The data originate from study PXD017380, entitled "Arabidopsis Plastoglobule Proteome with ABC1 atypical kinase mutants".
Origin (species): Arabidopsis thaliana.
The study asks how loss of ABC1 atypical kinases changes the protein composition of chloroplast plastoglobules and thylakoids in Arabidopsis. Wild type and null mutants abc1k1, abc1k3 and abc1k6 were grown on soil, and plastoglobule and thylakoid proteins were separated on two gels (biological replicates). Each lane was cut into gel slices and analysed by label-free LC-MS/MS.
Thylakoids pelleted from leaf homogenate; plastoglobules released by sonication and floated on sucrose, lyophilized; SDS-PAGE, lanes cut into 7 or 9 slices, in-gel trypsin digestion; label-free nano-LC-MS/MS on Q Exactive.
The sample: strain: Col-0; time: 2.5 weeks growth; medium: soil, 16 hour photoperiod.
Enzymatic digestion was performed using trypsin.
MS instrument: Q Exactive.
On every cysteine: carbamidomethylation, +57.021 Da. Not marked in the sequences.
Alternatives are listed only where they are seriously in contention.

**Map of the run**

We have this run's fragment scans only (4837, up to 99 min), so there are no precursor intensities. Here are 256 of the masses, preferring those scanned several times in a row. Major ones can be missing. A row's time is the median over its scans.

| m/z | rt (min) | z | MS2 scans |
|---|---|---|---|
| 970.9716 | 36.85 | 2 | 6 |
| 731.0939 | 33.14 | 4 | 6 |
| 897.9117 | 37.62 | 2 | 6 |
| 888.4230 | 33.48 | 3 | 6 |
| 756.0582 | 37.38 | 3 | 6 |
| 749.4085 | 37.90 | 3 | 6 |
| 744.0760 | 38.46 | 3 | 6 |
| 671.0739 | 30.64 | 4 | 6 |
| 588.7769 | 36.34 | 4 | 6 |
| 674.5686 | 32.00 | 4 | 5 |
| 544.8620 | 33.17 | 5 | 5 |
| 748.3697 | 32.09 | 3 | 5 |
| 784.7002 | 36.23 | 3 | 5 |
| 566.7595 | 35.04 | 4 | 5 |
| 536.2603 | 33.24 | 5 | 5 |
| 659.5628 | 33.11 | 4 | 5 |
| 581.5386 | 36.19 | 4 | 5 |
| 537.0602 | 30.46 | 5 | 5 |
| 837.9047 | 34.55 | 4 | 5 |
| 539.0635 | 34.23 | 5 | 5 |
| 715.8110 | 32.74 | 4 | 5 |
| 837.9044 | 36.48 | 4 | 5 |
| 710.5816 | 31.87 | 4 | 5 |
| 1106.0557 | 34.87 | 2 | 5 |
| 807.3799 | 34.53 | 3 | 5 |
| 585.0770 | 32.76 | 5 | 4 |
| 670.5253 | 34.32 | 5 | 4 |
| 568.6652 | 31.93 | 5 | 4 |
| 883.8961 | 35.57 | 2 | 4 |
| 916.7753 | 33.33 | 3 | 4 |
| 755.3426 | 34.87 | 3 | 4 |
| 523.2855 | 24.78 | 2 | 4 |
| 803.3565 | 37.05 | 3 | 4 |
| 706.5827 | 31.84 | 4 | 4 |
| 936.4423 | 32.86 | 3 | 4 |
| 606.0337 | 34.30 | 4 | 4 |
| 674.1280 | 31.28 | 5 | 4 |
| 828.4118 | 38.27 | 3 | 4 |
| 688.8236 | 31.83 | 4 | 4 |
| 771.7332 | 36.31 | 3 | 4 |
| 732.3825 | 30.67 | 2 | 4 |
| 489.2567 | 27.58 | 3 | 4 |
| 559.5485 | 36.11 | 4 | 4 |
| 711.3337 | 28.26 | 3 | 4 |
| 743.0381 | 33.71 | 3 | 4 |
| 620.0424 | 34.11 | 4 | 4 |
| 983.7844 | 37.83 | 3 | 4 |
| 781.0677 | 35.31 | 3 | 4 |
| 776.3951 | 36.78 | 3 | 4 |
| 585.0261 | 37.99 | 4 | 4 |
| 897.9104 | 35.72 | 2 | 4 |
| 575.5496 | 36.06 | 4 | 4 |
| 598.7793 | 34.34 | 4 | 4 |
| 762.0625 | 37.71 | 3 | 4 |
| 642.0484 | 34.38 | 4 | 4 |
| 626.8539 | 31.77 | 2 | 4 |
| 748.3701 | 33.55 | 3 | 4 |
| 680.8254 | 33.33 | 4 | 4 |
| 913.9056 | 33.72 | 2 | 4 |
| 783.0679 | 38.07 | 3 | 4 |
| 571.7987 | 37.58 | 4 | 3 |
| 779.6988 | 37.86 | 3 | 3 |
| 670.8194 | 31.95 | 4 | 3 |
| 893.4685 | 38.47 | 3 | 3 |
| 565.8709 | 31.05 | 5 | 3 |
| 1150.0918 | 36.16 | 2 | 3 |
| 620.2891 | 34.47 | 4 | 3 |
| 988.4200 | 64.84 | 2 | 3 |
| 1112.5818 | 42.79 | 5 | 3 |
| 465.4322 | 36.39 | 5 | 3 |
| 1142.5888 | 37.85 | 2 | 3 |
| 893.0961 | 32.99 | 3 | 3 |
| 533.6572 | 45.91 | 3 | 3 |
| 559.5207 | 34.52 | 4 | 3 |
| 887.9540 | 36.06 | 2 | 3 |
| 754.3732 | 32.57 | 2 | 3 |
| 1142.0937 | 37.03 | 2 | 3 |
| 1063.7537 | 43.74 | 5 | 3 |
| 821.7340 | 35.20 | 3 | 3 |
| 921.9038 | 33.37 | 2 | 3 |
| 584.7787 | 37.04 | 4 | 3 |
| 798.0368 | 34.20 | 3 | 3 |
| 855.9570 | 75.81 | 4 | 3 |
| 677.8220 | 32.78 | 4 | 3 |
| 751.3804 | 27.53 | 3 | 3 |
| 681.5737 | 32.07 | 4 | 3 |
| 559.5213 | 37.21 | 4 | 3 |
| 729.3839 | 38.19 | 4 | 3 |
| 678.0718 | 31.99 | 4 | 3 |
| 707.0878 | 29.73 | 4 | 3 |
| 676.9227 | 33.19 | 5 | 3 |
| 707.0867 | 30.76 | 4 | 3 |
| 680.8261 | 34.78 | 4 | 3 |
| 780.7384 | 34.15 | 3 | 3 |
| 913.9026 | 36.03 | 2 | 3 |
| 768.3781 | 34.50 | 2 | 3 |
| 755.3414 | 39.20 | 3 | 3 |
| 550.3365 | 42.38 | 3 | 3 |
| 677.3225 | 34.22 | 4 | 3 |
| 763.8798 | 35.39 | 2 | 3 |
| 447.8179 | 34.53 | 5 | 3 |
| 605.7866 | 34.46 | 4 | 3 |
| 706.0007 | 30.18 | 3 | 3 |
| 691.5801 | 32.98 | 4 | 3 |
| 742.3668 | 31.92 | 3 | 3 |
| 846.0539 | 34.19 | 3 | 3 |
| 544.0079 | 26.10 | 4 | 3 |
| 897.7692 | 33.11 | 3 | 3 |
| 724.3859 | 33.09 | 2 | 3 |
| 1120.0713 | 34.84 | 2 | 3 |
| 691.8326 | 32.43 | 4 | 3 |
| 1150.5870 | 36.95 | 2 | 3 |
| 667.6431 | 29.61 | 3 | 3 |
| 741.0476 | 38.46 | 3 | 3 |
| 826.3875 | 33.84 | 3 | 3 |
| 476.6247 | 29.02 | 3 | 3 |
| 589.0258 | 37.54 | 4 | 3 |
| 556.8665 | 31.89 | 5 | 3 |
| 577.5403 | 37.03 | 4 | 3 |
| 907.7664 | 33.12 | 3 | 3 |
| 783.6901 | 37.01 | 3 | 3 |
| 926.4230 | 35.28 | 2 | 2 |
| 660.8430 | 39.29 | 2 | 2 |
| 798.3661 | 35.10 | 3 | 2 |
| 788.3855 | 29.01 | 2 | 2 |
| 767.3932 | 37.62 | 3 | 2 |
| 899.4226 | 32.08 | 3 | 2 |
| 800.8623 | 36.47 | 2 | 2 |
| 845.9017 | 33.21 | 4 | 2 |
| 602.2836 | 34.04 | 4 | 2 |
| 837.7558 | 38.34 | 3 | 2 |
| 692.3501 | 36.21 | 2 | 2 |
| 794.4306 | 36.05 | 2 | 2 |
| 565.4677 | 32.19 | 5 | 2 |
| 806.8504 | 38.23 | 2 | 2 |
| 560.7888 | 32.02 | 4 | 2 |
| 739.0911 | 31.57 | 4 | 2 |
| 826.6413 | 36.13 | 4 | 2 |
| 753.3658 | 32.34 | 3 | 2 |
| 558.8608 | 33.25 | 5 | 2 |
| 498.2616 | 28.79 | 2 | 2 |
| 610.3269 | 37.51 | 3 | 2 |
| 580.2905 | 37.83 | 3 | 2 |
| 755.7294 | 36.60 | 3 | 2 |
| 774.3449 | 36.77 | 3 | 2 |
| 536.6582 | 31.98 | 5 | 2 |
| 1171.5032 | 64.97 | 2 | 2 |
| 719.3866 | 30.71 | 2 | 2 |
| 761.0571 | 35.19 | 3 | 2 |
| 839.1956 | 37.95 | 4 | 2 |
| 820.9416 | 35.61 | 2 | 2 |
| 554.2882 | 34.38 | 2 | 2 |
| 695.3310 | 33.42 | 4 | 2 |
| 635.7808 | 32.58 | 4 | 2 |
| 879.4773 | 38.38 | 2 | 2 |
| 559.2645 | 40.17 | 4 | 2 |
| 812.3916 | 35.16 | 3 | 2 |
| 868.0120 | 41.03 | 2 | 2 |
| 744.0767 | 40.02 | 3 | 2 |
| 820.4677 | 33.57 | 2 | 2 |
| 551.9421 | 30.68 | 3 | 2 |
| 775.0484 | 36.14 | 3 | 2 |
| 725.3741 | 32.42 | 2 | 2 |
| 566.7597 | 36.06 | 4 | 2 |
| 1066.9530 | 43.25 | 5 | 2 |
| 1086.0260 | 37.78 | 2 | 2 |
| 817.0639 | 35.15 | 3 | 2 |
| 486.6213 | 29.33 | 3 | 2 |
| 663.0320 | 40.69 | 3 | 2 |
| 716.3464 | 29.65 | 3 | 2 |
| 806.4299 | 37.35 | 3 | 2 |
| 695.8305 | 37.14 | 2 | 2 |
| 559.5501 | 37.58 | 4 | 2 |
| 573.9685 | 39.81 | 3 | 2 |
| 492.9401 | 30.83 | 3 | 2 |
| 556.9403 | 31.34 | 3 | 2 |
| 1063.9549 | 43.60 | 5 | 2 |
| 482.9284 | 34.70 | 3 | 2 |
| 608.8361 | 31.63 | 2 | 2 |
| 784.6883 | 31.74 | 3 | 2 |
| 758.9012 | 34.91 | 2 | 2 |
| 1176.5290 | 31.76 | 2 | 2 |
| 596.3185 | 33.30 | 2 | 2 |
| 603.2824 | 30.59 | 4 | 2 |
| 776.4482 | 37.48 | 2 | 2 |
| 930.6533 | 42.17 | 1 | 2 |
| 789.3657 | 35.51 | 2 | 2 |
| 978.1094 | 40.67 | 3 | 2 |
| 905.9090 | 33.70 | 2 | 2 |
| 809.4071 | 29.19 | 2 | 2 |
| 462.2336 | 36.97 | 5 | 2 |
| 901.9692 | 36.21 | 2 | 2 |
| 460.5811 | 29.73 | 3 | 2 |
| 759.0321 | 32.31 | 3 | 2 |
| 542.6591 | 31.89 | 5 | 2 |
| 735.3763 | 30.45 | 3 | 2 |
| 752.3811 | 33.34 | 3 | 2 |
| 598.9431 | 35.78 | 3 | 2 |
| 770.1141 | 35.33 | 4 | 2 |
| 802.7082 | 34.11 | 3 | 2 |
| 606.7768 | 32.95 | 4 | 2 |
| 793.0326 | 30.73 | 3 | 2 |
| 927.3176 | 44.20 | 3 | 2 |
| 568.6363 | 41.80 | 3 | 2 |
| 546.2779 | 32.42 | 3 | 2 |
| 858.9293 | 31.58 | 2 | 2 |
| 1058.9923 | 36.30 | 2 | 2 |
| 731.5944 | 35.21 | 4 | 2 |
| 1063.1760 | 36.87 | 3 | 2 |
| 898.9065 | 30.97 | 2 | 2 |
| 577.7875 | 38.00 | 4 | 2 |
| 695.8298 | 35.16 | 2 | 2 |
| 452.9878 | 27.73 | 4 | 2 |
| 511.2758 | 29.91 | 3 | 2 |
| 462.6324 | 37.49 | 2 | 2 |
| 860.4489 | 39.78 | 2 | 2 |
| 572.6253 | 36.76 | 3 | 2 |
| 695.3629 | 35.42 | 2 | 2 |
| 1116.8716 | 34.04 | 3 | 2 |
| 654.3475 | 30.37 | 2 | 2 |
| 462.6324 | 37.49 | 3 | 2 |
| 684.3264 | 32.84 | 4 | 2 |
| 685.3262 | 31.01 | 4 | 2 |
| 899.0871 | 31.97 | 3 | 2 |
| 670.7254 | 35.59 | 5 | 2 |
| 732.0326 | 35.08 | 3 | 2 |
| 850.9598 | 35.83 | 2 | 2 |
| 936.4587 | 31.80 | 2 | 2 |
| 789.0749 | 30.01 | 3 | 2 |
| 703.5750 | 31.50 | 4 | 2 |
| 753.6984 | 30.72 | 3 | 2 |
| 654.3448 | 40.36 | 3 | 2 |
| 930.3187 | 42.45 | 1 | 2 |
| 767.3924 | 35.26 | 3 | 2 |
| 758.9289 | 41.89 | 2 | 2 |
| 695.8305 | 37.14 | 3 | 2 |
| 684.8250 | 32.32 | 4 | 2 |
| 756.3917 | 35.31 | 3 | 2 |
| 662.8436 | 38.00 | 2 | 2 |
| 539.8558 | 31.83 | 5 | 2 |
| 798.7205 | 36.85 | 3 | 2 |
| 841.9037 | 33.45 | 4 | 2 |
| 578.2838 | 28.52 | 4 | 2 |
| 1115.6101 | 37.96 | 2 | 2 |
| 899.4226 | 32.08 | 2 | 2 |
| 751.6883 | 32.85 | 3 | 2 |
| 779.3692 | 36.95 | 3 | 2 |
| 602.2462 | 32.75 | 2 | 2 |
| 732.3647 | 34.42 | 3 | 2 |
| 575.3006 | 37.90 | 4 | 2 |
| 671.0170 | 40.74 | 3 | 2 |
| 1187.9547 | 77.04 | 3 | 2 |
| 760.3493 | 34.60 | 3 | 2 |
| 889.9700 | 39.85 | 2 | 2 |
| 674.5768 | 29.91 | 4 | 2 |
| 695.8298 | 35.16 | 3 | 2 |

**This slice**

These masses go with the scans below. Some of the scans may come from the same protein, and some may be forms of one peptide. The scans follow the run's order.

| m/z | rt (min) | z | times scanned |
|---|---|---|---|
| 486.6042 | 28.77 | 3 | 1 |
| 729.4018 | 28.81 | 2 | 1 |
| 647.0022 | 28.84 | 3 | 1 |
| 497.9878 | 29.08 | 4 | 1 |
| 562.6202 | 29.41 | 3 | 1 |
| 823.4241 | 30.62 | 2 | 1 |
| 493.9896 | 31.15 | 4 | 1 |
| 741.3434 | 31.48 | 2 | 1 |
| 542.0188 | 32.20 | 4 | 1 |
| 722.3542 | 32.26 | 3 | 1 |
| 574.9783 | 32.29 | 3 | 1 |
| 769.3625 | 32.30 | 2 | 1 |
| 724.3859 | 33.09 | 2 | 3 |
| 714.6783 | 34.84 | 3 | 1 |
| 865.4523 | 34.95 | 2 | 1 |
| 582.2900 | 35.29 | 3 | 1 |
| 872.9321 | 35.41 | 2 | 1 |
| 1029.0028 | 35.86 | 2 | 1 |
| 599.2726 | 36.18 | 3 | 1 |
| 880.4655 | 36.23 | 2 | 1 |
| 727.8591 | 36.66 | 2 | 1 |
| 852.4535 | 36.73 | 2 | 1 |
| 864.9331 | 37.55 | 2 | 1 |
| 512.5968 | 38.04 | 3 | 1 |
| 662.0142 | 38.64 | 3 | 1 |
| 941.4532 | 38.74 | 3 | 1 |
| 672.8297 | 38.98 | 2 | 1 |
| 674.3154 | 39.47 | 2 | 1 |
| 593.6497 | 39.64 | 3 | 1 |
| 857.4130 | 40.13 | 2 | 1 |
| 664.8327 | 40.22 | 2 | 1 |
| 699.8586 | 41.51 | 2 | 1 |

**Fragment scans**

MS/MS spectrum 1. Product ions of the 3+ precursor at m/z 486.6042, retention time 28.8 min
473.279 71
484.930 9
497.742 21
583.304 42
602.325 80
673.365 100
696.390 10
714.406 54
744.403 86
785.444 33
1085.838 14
Sequence: KEIETLAAENLAR
Match probability: 90%
Close rivals: none found
Fragment ions: 473.28 (y4+) | 602.33 (y5+) | 673.37 (y6+) | 744.40 (y7+) | 714.41 (b6+) | 785.44 (b7+) | 696.39 (b6-H2O+)

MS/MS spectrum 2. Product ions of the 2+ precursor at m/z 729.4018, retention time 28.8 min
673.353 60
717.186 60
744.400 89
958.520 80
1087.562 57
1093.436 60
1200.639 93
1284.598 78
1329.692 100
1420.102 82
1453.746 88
Sequence: KEIETLAAENLAR
Match probability: 99%
Close rivals: none found
Fragment ions: 673.35 (y6+) | 744.40 (y7+) | 958.52 (y9+) | 1087.56 (y10+) | 1200.64 (y11+) | 1329.69 (y12+)

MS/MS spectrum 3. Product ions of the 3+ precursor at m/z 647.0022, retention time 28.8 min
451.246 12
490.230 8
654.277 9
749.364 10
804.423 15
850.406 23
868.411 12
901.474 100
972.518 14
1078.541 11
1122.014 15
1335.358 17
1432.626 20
Sequence: GVHTGDSITVAPAQTLTDR
Match probability: 90%
Close rivals: none found
Fragment ions: 804.42 (y7+) | 901.47 (y8+) | 451.25 (y8++) | 972.52 (y9+) | 654.28 (b7+) | 868.41 (b9+) | 749.36 (b8-H2O+) | 850.41 (b9-H2O+)

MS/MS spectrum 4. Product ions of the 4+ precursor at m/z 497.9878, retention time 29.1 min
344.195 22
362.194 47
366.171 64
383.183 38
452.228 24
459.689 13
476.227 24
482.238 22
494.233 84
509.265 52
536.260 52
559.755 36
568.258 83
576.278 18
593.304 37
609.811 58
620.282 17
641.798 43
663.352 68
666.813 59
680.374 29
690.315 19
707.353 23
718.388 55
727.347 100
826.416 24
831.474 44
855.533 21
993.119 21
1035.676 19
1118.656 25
Sequence: LDHQVNFGDHVAM(ox)FGSAK
Match probability: 99%
Close rivals: none found
Fragment ions: 509.27 (y5+) | 727.35 (y7+) | 826.42 (y8+) | 482.24 (y9++) | 568.26 (y11++) | 641.80 (y12++) | 366.17 (b3+) | 494.23 (b4+) | 593.30 (b5+) | 707.35 (b6+) | 344.20 (y4-H2O+) | 536.26 (y11-CH4SO++) | 559.76 (y11-NH3++) | 476.23 (b4-H2O+) | 576.28 (b5-NH3+) | 690.32 (b6-NH3+)

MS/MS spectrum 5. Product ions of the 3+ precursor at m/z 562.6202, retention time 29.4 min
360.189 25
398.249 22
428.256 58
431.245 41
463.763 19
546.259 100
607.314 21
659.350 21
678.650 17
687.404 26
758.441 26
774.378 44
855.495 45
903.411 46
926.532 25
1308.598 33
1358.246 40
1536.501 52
Sequence: GVAVAVASQEDIDAANR
Match probability: 90%
Close rivals: none found
Fragment ions: 546.26 (y5+) | 659.35 (y6+) | 774.38 (y7+) | 903.41 (y8+)

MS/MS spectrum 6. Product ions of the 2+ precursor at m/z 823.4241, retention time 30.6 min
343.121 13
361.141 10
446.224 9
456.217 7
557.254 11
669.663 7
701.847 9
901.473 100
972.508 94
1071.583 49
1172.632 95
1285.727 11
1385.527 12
Sequence: TGDSITVAPAQTLTDR
Match probability: 90%
Close rivals: none found
Fragment ions: 901.47 (y8+) | 972.51 (y9+) | 1071.58 (y10+) | 1172.63 (y11+) | 1285.73 (y12+) | 361.14 (b4+) | 343.12 (b4-H2O+) | 456.22 (b5-H2O+) | 557.25 (b6-H2O+)

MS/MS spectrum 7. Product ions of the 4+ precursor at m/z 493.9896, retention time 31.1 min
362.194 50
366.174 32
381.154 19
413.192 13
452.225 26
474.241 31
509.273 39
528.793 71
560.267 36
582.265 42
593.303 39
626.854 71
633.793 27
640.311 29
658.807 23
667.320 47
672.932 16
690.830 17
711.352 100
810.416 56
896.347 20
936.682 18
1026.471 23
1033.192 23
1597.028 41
Against scan 4, this peptide measures about 15.99 Da lighter. Shared peaks include scan 4's b3+, b5+ and y5+. Moved by the same mass, divided by the ion's charge: that scan's y7+ to 711.35, y8+ to 810.42, y9++ to 474.24, y11++ to 560.27, y12++ to 633.79.
Sequence: LDHQVNFGDHVAMFGSAK
Match probability: 99%
Close rivals: none found
Fragment ions: 509.27 (y5+) | 640.31 (y6+) | 711.35 (y7+) | 810.42 (y8+) | 474.24 (y9++) | 560.27 (y11++) | 633.79 (y12++) | 690.83 (y13++) | 366.17 (b3+) | 593.30 (b5+) | 1026.47 (b9+) | 582.27 (b10++) | 667.32 (b12++) | 658.81 (b12-NH3++) | 381.15 (internal-DHQ)

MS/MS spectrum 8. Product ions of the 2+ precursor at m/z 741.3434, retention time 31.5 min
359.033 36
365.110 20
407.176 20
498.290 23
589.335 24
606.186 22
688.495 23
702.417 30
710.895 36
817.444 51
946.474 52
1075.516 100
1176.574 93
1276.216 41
Sequence: ASM(ox)TEEDLTELAR
Match probability: 99%
Close rivals: none found
Fragment ions: 589.34 (y5+) | 702.42 (y6+) | 817.44 (y7+) | 946.47 (y8+) | 1075.52 (y9+) | 1176.57 (y10+)

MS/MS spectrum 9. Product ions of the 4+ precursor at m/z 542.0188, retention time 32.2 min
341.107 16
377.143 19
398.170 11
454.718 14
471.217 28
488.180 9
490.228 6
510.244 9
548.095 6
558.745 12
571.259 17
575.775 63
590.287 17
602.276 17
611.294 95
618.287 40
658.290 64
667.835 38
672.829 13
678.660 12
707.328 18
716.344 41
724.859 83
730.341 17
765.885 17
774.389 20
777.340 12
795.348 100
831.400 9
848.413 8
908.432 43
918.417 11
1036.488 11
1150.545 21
Sequence: IQNDFVNLANQLHSSHGDR
Match probability: 99%
Close rivals: none found
Fragment ions: 571.26 (y5+) | 658.29 (y6+) | 795.35 (y7+) | 908.43 (y8+) | 454.72 (y8++) | 1036.49 (y9+) | 1150.55 (y10+) | 575.78 (y10++) | 611.29 (y11++) | 667.84 (y12++) | 724.86 (y13++) | 774.39 (y14++) | 471.22 (b4+) | 618.29 (b5+) | 831.40 (b7+) | 777.34 (y7-H2O+) | 510.24 (y9-NH3++) | 602.28 (y11-H2O++) | 716.34 (y13-NH3++) | 765.89 (y14-NH3++) | 377.14 (internal-NDF)

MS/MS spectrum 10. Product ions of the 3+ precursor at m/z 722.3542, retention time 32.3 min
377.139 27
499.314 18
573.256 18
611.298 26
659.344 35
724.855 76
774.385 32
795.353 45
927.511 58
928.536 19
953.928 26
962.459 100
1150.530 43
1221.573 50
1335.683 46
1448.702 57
The same neutral mass as scan 9, in a different charge state and at about the same time. The peaks in common include scan 9's y7+, y10+, y11++, y13++ and y14++.
Sequence: IQNDFVNLANQLHSSHGDR
Match probability: 90%
Close rivals: none found
Fragment ions: 795.35 (y7+) | 1150.53 (y10+) | 1221.57 (y11+) | 611.30 (y11++) | 1448.70 (y13+) | 724.86 (y13++) | 774.39 (y14++) | 962.46 (y17++)

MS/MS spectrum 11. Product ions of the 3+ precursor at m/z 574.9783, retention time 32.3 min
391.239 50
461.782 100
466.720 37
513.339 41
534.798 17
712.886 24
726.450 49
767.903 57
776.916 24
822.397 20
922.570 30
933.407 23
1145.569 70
Sequence: AVQELNHNVDIVFPK
Match probability: 90%
Close rivals: none found
Fragment ions: 391.24 (y3+) | 534.80 (y9++) | 712.89 (y12++) | 776.92 (y13++) | 767.90 (y13-H2O++)

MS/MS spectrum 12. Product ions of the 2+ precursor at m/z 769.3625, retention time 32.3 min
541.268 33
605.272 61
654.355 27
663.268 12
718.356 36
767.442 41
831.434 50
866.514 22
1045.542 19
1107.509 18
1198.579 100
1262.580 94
Sequence: FQGCDVILGPEM(ox)R
Match probability: 90%
Close rivals: none found
Fragment ions: 605.27 (y5+) | 718.36 (y6+) | 831.43 (y7+) | 1045.54 (y9+) | 1262.58 (y11+) | 654.36 (y6-CH4SO+) | 767.44 (y7-CH4SO+) | 866.51 (y8-CH4SO+) | 1198.58 (b11-H2O+)

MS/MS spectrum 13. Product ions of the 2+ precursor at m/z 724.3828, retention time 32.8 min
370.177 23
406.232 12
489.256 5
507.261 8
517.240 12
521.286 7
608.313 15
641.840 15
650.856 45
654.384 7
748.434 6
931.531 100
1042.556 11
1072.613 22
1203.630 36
Sequence: FPGSQPLLTTQMK
Match probability: 99%
Close rivals: none found
Fragment ions: 507.26 (y4+) | 608.31 (y5+) | 931.53 (y8+) | 1203.63 (y11+) | 650.86 (y12++) | 517.24 (b5+) | 1042.56 (b10+) | 489.26 (y4-H2O+) | 521.29 (y9-H2O++) | 641.84 (y12-H2O++) | 654.38 (internal-PLLTTQ)

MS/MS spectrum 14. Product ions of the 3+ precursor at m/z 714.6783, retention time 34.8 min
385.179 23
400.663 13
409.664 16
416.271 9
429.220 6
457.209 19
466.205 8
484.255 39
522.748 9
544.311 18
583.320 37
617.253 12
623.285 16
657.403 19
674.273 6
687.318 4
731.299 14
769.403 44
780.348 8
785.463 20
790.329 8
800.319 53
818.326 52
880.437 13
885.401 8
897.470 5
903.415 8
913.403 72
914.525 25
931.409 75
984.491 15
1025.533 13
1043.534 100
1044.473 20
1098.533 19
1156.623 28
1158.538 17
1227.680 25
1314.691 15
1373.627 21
Sequence: none found

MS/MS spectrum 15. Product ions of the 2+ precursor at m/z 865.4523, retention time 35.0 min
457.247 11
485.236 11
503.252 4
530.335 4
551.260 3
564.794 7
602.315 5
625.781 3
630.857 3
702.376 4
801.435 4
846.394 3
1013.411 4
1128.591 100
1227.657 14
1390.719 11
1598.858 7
Sequence: EPIYVPTEVGDINGVK
Match probability: 90%
Close rivals: none found
Fragment ions: 530.34 (y5+) | 702.38 (y7+) | 801.44 (y8+) | 1128.59 (y11+) | 564.79 (y11++) | 1227.66 (y12+) | 1390.72 (y13+) | 503.25 (b4+) | 602.32 (b5+) | 485.24 (b4-H2O+)

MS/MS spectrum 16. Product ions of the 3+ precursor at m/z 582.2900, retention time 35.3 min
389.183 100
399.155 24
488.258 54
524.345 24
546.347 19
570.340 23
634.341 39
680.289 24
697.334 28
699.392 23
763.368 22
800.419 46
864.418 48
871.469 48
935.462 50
Sequence: NAGPEDLIATEAM(ox)LQR
Match probability: 90%
Close rivals: none found
Fragment ions: 634.34 (y5+) | 763.37 (y6+) | 864.42 (y7+) | 935.46 (y8+) | 570.34 (y5-CH4SO+) | 871.47 (y8-CH4SO+) | 680.29 (b7-NH3+) | 389.18 (internal-M(ox)LQ)

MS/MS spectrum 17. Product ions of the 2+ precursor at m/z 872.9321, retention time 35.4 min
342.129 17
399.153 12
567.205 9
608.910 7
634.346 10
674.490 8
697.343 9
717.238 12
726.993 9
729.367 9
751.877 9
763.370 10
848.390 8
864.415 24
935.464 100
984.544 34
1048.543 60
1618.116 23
The same neutral mass as scan 16, at another charge and at about the same time. Shared peaks include scan 16's y5+, y6+, y7+ and y8+.
Sequence: NAGPEDLIATEAM(ox)LQR
Match probability: 90%
Close rivals: none found
Fragment ions: 634.35 (y5+) | 763.37 (y6+) | 864.42 (y7+) | 935.46 (y8+) | 1048.54 (y9+) | 751.88 (y13++) | 984.54 (y9-CH4SO+) | 567.21 (b6-NH3+) | 342.13 (internal-PED) | 399.15 (internal-GPED)

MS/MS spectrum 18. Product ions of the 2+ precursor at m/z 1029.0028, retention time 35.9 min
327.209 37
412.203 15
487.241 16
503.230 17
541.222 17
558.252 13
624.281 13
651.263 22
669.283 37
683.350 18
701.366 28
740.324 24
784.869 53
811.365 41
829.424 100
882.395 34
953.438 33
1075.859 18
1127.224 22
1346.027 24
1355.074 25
Sequence: NLVCTLQPANEEQAAAAVSA
Match probability: 60%
Close rivals: something unlisted 40%
Fragment ions: 327.21 (b3+) | 487.24 (b4+) | 701.37 (b6+) | 829.42 (b7+) | 683.35 (b6-H2O+) | 503.23 (internal-CTLQ) | 541.22 (internal-PANEE) | 669.28 (internal-PANEEQ)

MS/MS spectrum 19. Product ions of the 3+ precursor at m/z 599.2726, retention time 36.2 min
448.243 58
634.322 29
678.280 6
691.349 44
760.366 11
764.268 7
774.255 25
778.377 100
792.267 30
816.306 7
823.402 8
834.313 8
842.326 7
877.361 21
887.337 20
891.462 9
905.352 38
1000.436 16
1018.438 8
Sequence: DATGWDQMLDM(ox)VELR
Match probability: 60%
Close rivals: something unlisted 40%
Fragment ions: 778.38 (y6+) | 891.46 (y7+) | 905.35 (b8+) | 1018.44 (b9+) | 760.37 (y6-H2O+) | 887.34 (b8-H2O+) | 1000.44 (b9-H2O+)

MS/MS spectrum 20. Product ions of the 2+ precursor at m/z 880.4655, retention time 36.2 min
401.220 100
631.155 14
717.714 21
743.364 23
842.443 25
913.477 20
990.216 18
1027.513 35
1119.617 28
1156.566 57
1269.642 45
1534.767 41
Sequence: LITYLENAVQVDPER
Match probability: 99%
Close rivals: none found
Fragment ions: 401.22 (y3+) | 743.36 (y6+) | 842.44 (y7+) | 913.48 (y8+) | 1027.51 (y9+) | 1156.57 (y10+) | 1269.64 (y11+)

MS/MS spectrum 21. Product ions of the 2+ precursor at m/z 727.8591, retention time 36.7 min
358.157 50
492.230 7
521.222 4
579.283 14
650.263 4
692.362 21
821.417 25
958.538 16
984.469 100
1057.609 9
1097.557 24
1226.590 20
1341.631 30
Sequence: IDEIYELSMVDK
Match probability: 99%
Close rivals: none found
Fragment ions: 579.28 (y5+) | 692.36 (y6+) | 821.42 (y7+) | 984.47 (y8+) | 1097.56 (y9+) | 1226.59 (y10+) | 1341.63 (y11+) | 358.16 (b3+) | 521.22 (internal-DEIY)

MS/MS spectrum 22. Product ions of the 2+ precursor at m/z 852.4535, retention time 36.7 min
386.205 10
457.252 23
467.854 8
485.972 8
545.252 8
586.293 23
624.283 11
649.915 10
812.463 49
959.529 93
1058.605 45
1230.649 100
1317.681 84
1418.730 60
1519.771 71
Sequence: AITTSGDVFLLEANPR
Match probability: 99%
Close rivals: none found
Fragment ions: 457.25 (y4+) | 586.29 (y5+) | 812.46 (y7+) | 959.53 (y8+) | 1058.61 (y9+) | 1230.65 (y11+) | 1317.68 (y12+) | 1418.73 (y13+) | 1519.77 (y14+)

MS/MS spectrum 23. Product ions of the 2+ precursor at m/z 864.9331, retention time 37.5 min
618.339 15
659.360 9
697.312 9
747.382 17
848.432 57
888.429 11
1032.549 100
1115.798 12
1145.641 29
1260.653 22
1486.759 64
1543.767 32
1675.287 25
Against scan 16, the neutral mass is about 16.00 Da lighter. Moved by the same mass: that scan's y5+ to 618.34, y6+ to 747.38, y7+ to 848.43.
Sequence: NAGPEDLIATEAMLQR
Match probability: 99%
Close rivals: none found
Fragment ions: 618.34 (y5+) | 747.38 (y6+) | 848.43 (y7+) | 1032.55 (y9+) | 1145.64 (y10+) | 1260.65 (y11+) | 1486.76 (y13+) | 1543.77 (y14+) | 697.31 (b7+)

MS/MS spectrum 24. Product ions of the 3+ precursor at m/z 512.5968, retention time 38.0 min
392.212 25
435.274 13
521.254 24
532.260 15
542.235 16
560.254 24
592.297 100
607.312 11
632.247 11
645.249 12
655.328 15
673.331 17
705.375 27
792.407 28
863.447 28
Sequence: SAACGLLASLAEASSK
Match probability: 90%
Close rivals: none found
Fragment ions: 392.21 (y4+) | 521.25 (y5+) | 592.30 (y6+) | 705.38 (y7+) | 792.41 (y8+) | 863.45 (y9+) | 560.25 (b6+) | 673.33 (b7+) | 542.24 (b6-H2O+) | 655.33 (b7-H2O+)

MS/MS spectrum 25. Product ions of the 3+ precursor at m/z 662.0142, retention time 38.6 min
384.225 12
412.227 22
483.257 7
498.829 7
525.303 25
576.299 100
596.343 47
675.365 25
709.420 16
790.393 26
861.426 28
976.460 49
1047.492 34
Sequence: DIPSGGIIALADADVPTSGSK
Match probability: 90%
Close rivals: none found
Fragment ions: 576.30 (y6+) | 675.37 (y7+) | 790.39 (y8+) | 861.43 (y9+) | 976.46 (y10+) | 1047.49 (y11+) | 525.30 (internal-PSGGII)

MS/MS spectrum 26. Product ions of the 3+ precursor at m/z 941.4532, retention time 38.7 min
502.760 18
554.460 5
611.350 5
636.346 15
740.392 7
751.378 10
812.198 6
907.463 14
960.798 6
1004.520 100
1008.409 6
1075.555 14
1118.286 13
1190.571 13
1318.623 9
Sequence: AQAQVLEPNGFSFDGADAPGVDYALNR
Match probability: 90%
Close rivals: none found
Fragment ions: 636.35 (y5+) | 751.38 (y6+) | 907.46 (y8+) | 1004.52 (y9+) | 502.76 (y9++) | 1075.56 (y10+) | 1190.57 (y11+) | 1318.62 (y13+) | 611.35 (b6+) | 740.39 (b7+)

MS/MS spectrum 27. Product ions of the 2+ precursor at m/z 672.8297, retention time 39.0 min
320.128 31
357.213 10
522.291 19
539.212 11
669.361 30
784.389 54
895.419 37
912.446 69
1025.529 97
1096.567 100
Sequence: M(ox)TALQDFFEVK
Match probability: 99%
Close rivals: none found
Fragment ions: 522.29 (y4+) | 669.36 (y5+) | 784.39 (y6+) | 912.45 (y7+) | 1025.53 (y8+) | 1096.57 (y9+) | 320.13 (b3+) | 357.21 (y3-H2O+) | 895.42 (y7-NH3+) | 539.21 (internal-DFFE)

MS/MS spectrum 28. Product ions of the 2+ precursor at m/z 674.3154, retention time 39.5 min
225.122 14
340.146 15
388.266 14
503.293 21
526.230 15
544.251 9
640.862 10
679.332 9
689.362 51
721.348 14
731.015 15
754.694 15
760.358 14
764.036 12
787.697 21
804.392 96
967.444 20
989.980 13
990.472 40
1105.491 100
Sequence: ELDWDWDQLK
Match probability: 90%
Close rivals: none found
Fragment ions: 689.36 (y5+) | 804.39 (y6+) | 990.47 (y7+) | 1105.49 (y8+) | 544.25 (b4+) | 225.12 (b2-H2O+) | 340.15 (b3-H2O+) | 526.23 (b4-H2O+)

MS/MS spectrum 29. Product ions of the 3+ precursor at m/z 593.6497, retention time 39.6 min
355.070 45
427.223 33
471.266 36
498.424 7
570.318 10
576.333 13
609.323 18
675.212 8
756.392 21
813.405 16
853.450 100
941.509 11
Sequence: LGTAQVQDLPFFDTVK
Match probability: 90%
Close rivals: none found
Fragment ions: 609.32 (y5+) | 756.39 (y6+) | 853.45 (y7+) | 427.22 (y7++) | 570.32 (b6+) | 813.41 (b8+)

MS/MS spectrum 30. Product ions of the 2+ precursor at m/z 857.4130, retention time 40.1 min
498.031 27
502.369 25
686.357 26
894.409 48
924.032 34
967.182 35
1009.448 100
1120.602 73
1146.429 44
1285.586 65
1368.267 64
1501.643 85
Sequence: VLSEYLDMFDASPAR
Match probability: 90%
Close rivals: none found
Fragment ions: 894.41 (y8+) | 1009.45 (y9+) | 1285.59 (y11+) | 1501.64 (y13+)

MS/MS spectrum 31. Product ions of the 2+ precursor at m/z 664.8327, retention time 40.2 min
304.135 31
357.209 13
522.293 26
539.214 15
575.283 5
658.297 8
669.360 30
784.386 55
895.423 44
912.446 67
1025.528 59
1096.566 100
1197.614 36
Against scan 27, this peptide measures about 15.99 Da lighter. The peaks in common include scan 27's y4+, y5+, y6+, y7+, y8+ and y9+. Shifted by that mass: scan 27's b3+ to 304.14.
Sequence: MTALQDFFEVK
Match probability: 99%
Close rivals: none found
Fragment ions: 522.29 (y4+) | 669.36 (y5+) | 784.39 (y6+) | 912.45 (y7+) | 1025.53 (y8+) | 1096.57 (y9+) | 1197.61 (y10+) | 304.14 (b3+) | 357.21 (y3-H2O+) | 895.42 (y7-NH3+) | 539.21 (internal-DFFE)

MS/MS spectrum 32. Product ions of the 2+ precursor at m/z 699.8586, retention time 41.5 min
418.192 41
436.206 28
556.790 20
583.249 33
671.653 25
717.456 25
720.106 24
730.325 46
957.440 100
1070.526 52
Sequence: GLSALNLFFECK
Match probability: 90%
Close rivals: none found
Fragment ions: 583.25 (y4+) | 730.33 (y5+) | 957.44 (y7+) | 1070.53 (y8+)

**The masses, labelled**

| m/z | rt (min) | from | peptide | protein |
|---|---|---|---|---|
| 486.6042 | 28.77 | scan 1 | KEIETLAAENLAR | SS3 |
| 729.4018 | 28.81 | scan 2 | KEIETLAAENLAR | SS3 |
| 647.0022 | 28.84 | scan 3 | GVHTGDSITVAPAQTLTDR | CARB |
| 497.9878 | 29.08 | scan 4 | LDHQVNFGDHVAM(ox)FGSAK | GWD3 |
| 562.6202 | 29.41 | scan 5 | GVAVAVASQEDIDAANR | PREP2 |
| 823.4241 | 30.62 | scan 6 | TGDSITVAPAQTLTDR | CARB |
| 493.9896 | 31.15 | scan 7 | LDHQVNFGDHVAMFGSAK | GWD3 |
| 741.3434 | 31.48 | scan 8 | ASM(ox)TEEDLTELAR | PREP2 |
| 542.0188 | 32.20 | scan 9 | IQNDFVNLANQLHSSHGDR | SS3 |
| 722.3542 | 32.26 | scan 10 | IQNDFVNLANQLHSSHGDR | SS3 |
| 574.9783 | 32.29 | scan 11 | AVQELNHNVDIVFPK | SS3 |
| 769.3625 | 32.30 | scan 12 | FQGCDVILGPEM(ox)R | CARB |
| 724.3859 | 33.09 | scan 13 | FPGSQPLLTTQMK | CARB |
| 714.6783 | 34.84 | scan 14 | no label | - |
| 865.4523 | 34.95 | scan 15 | EPIYVPTEVGDINGVK | PREP2 |
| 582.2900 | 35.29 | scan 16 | NAGPEDLIATEAM(ox)LQR | GWD3 |
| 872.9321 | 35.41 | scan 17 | NAGPEDLIATEAM(ox)LQR | GWD3 |
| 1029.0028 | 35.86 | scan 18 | NLVCTLQPANEEQAAAAVSA (uncertain) | GLDP2, if the peptide is right |
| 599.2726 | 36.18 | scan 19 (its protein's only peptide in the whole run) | DATGWDQMLDM(ox)VELR (uncertain) | hypothetical protein (A0A7G2EBP6), if the peptide is right (rests on one peptide) |
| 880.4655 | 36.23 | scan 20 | LITYLENAVQVDPER | CARB |
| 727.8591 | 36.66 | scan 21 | IDEIYELSMVDK | CARB |
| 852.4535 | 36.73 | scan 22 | AITTSGDVFLLEANPR | CARB |
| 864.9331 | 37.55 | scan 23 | NAGPEDLIATEAMLQR | GWD3 |
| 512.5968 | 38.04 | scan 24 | SAACGLLASLAEASSK | GWD3 |
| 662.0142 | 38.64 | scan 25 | DIPSGGIIALADADVPTSGSK | GWD3 |
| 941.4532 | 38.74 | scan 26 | AQAQVLEPNGFSFDGADAPGVDYALNR | SS3 |
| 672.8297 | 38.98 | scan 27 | M(ox)TALQDFFEVK | CARB |
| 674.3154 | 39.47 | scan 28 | ELDWDWDQLK | CARB |
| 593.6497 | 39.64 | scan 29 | LGTAQVQDLPFFDTVK | GLDP2 |
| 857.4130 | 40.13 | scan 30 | VLSEYLDMFDASPAR | PREP2 |
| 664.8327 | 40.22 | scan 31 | MTALQDFFEVK | CARB |
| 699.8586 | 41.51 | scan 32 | GLSALNLFFECK | GWD3 |

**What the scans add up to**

- Scans 1, 2, 9, 10, 11 and 26: 4 peptides of Starch synthase 3, chloroplastic/amyloplastic (SS3, F4IAG2). These scans cover residues 127-139, 622-636, 889-907 and 974-1000 of its 1042 residues.
- Scans 3, 6, 12, 13, 20, 21, 22, 27, 28 and 31: 9 peptides of Carbamoyl phosphate synthase arginine-specific large chain, chloroplastic (CARB, Q42601). These scans cover residues 333-351, 458-470, 507-516, 540-551, 837-851, 935-950, 1005-1017 and 1170-1180 of its 1187 residues.
- Scans 4, 7, 16, 17, 23, 24, 25 and 32: 5 peptides of Phosphoglucan, water dikinase, chloroplastic (GWD3, Q6ZY51). These scans cover residues 80-97, 394-409, 456-467 and 859-895 of its 1196 residues.
- Scans 5, 8, 15 and 30: 4 peptides of Presequence protease 2, chloroplastic/mitochondrial (PREP2, Q8VY06). These scans cover residues 335-349, 588-600, 632-647 and 1051-1067 of its 1080 residues.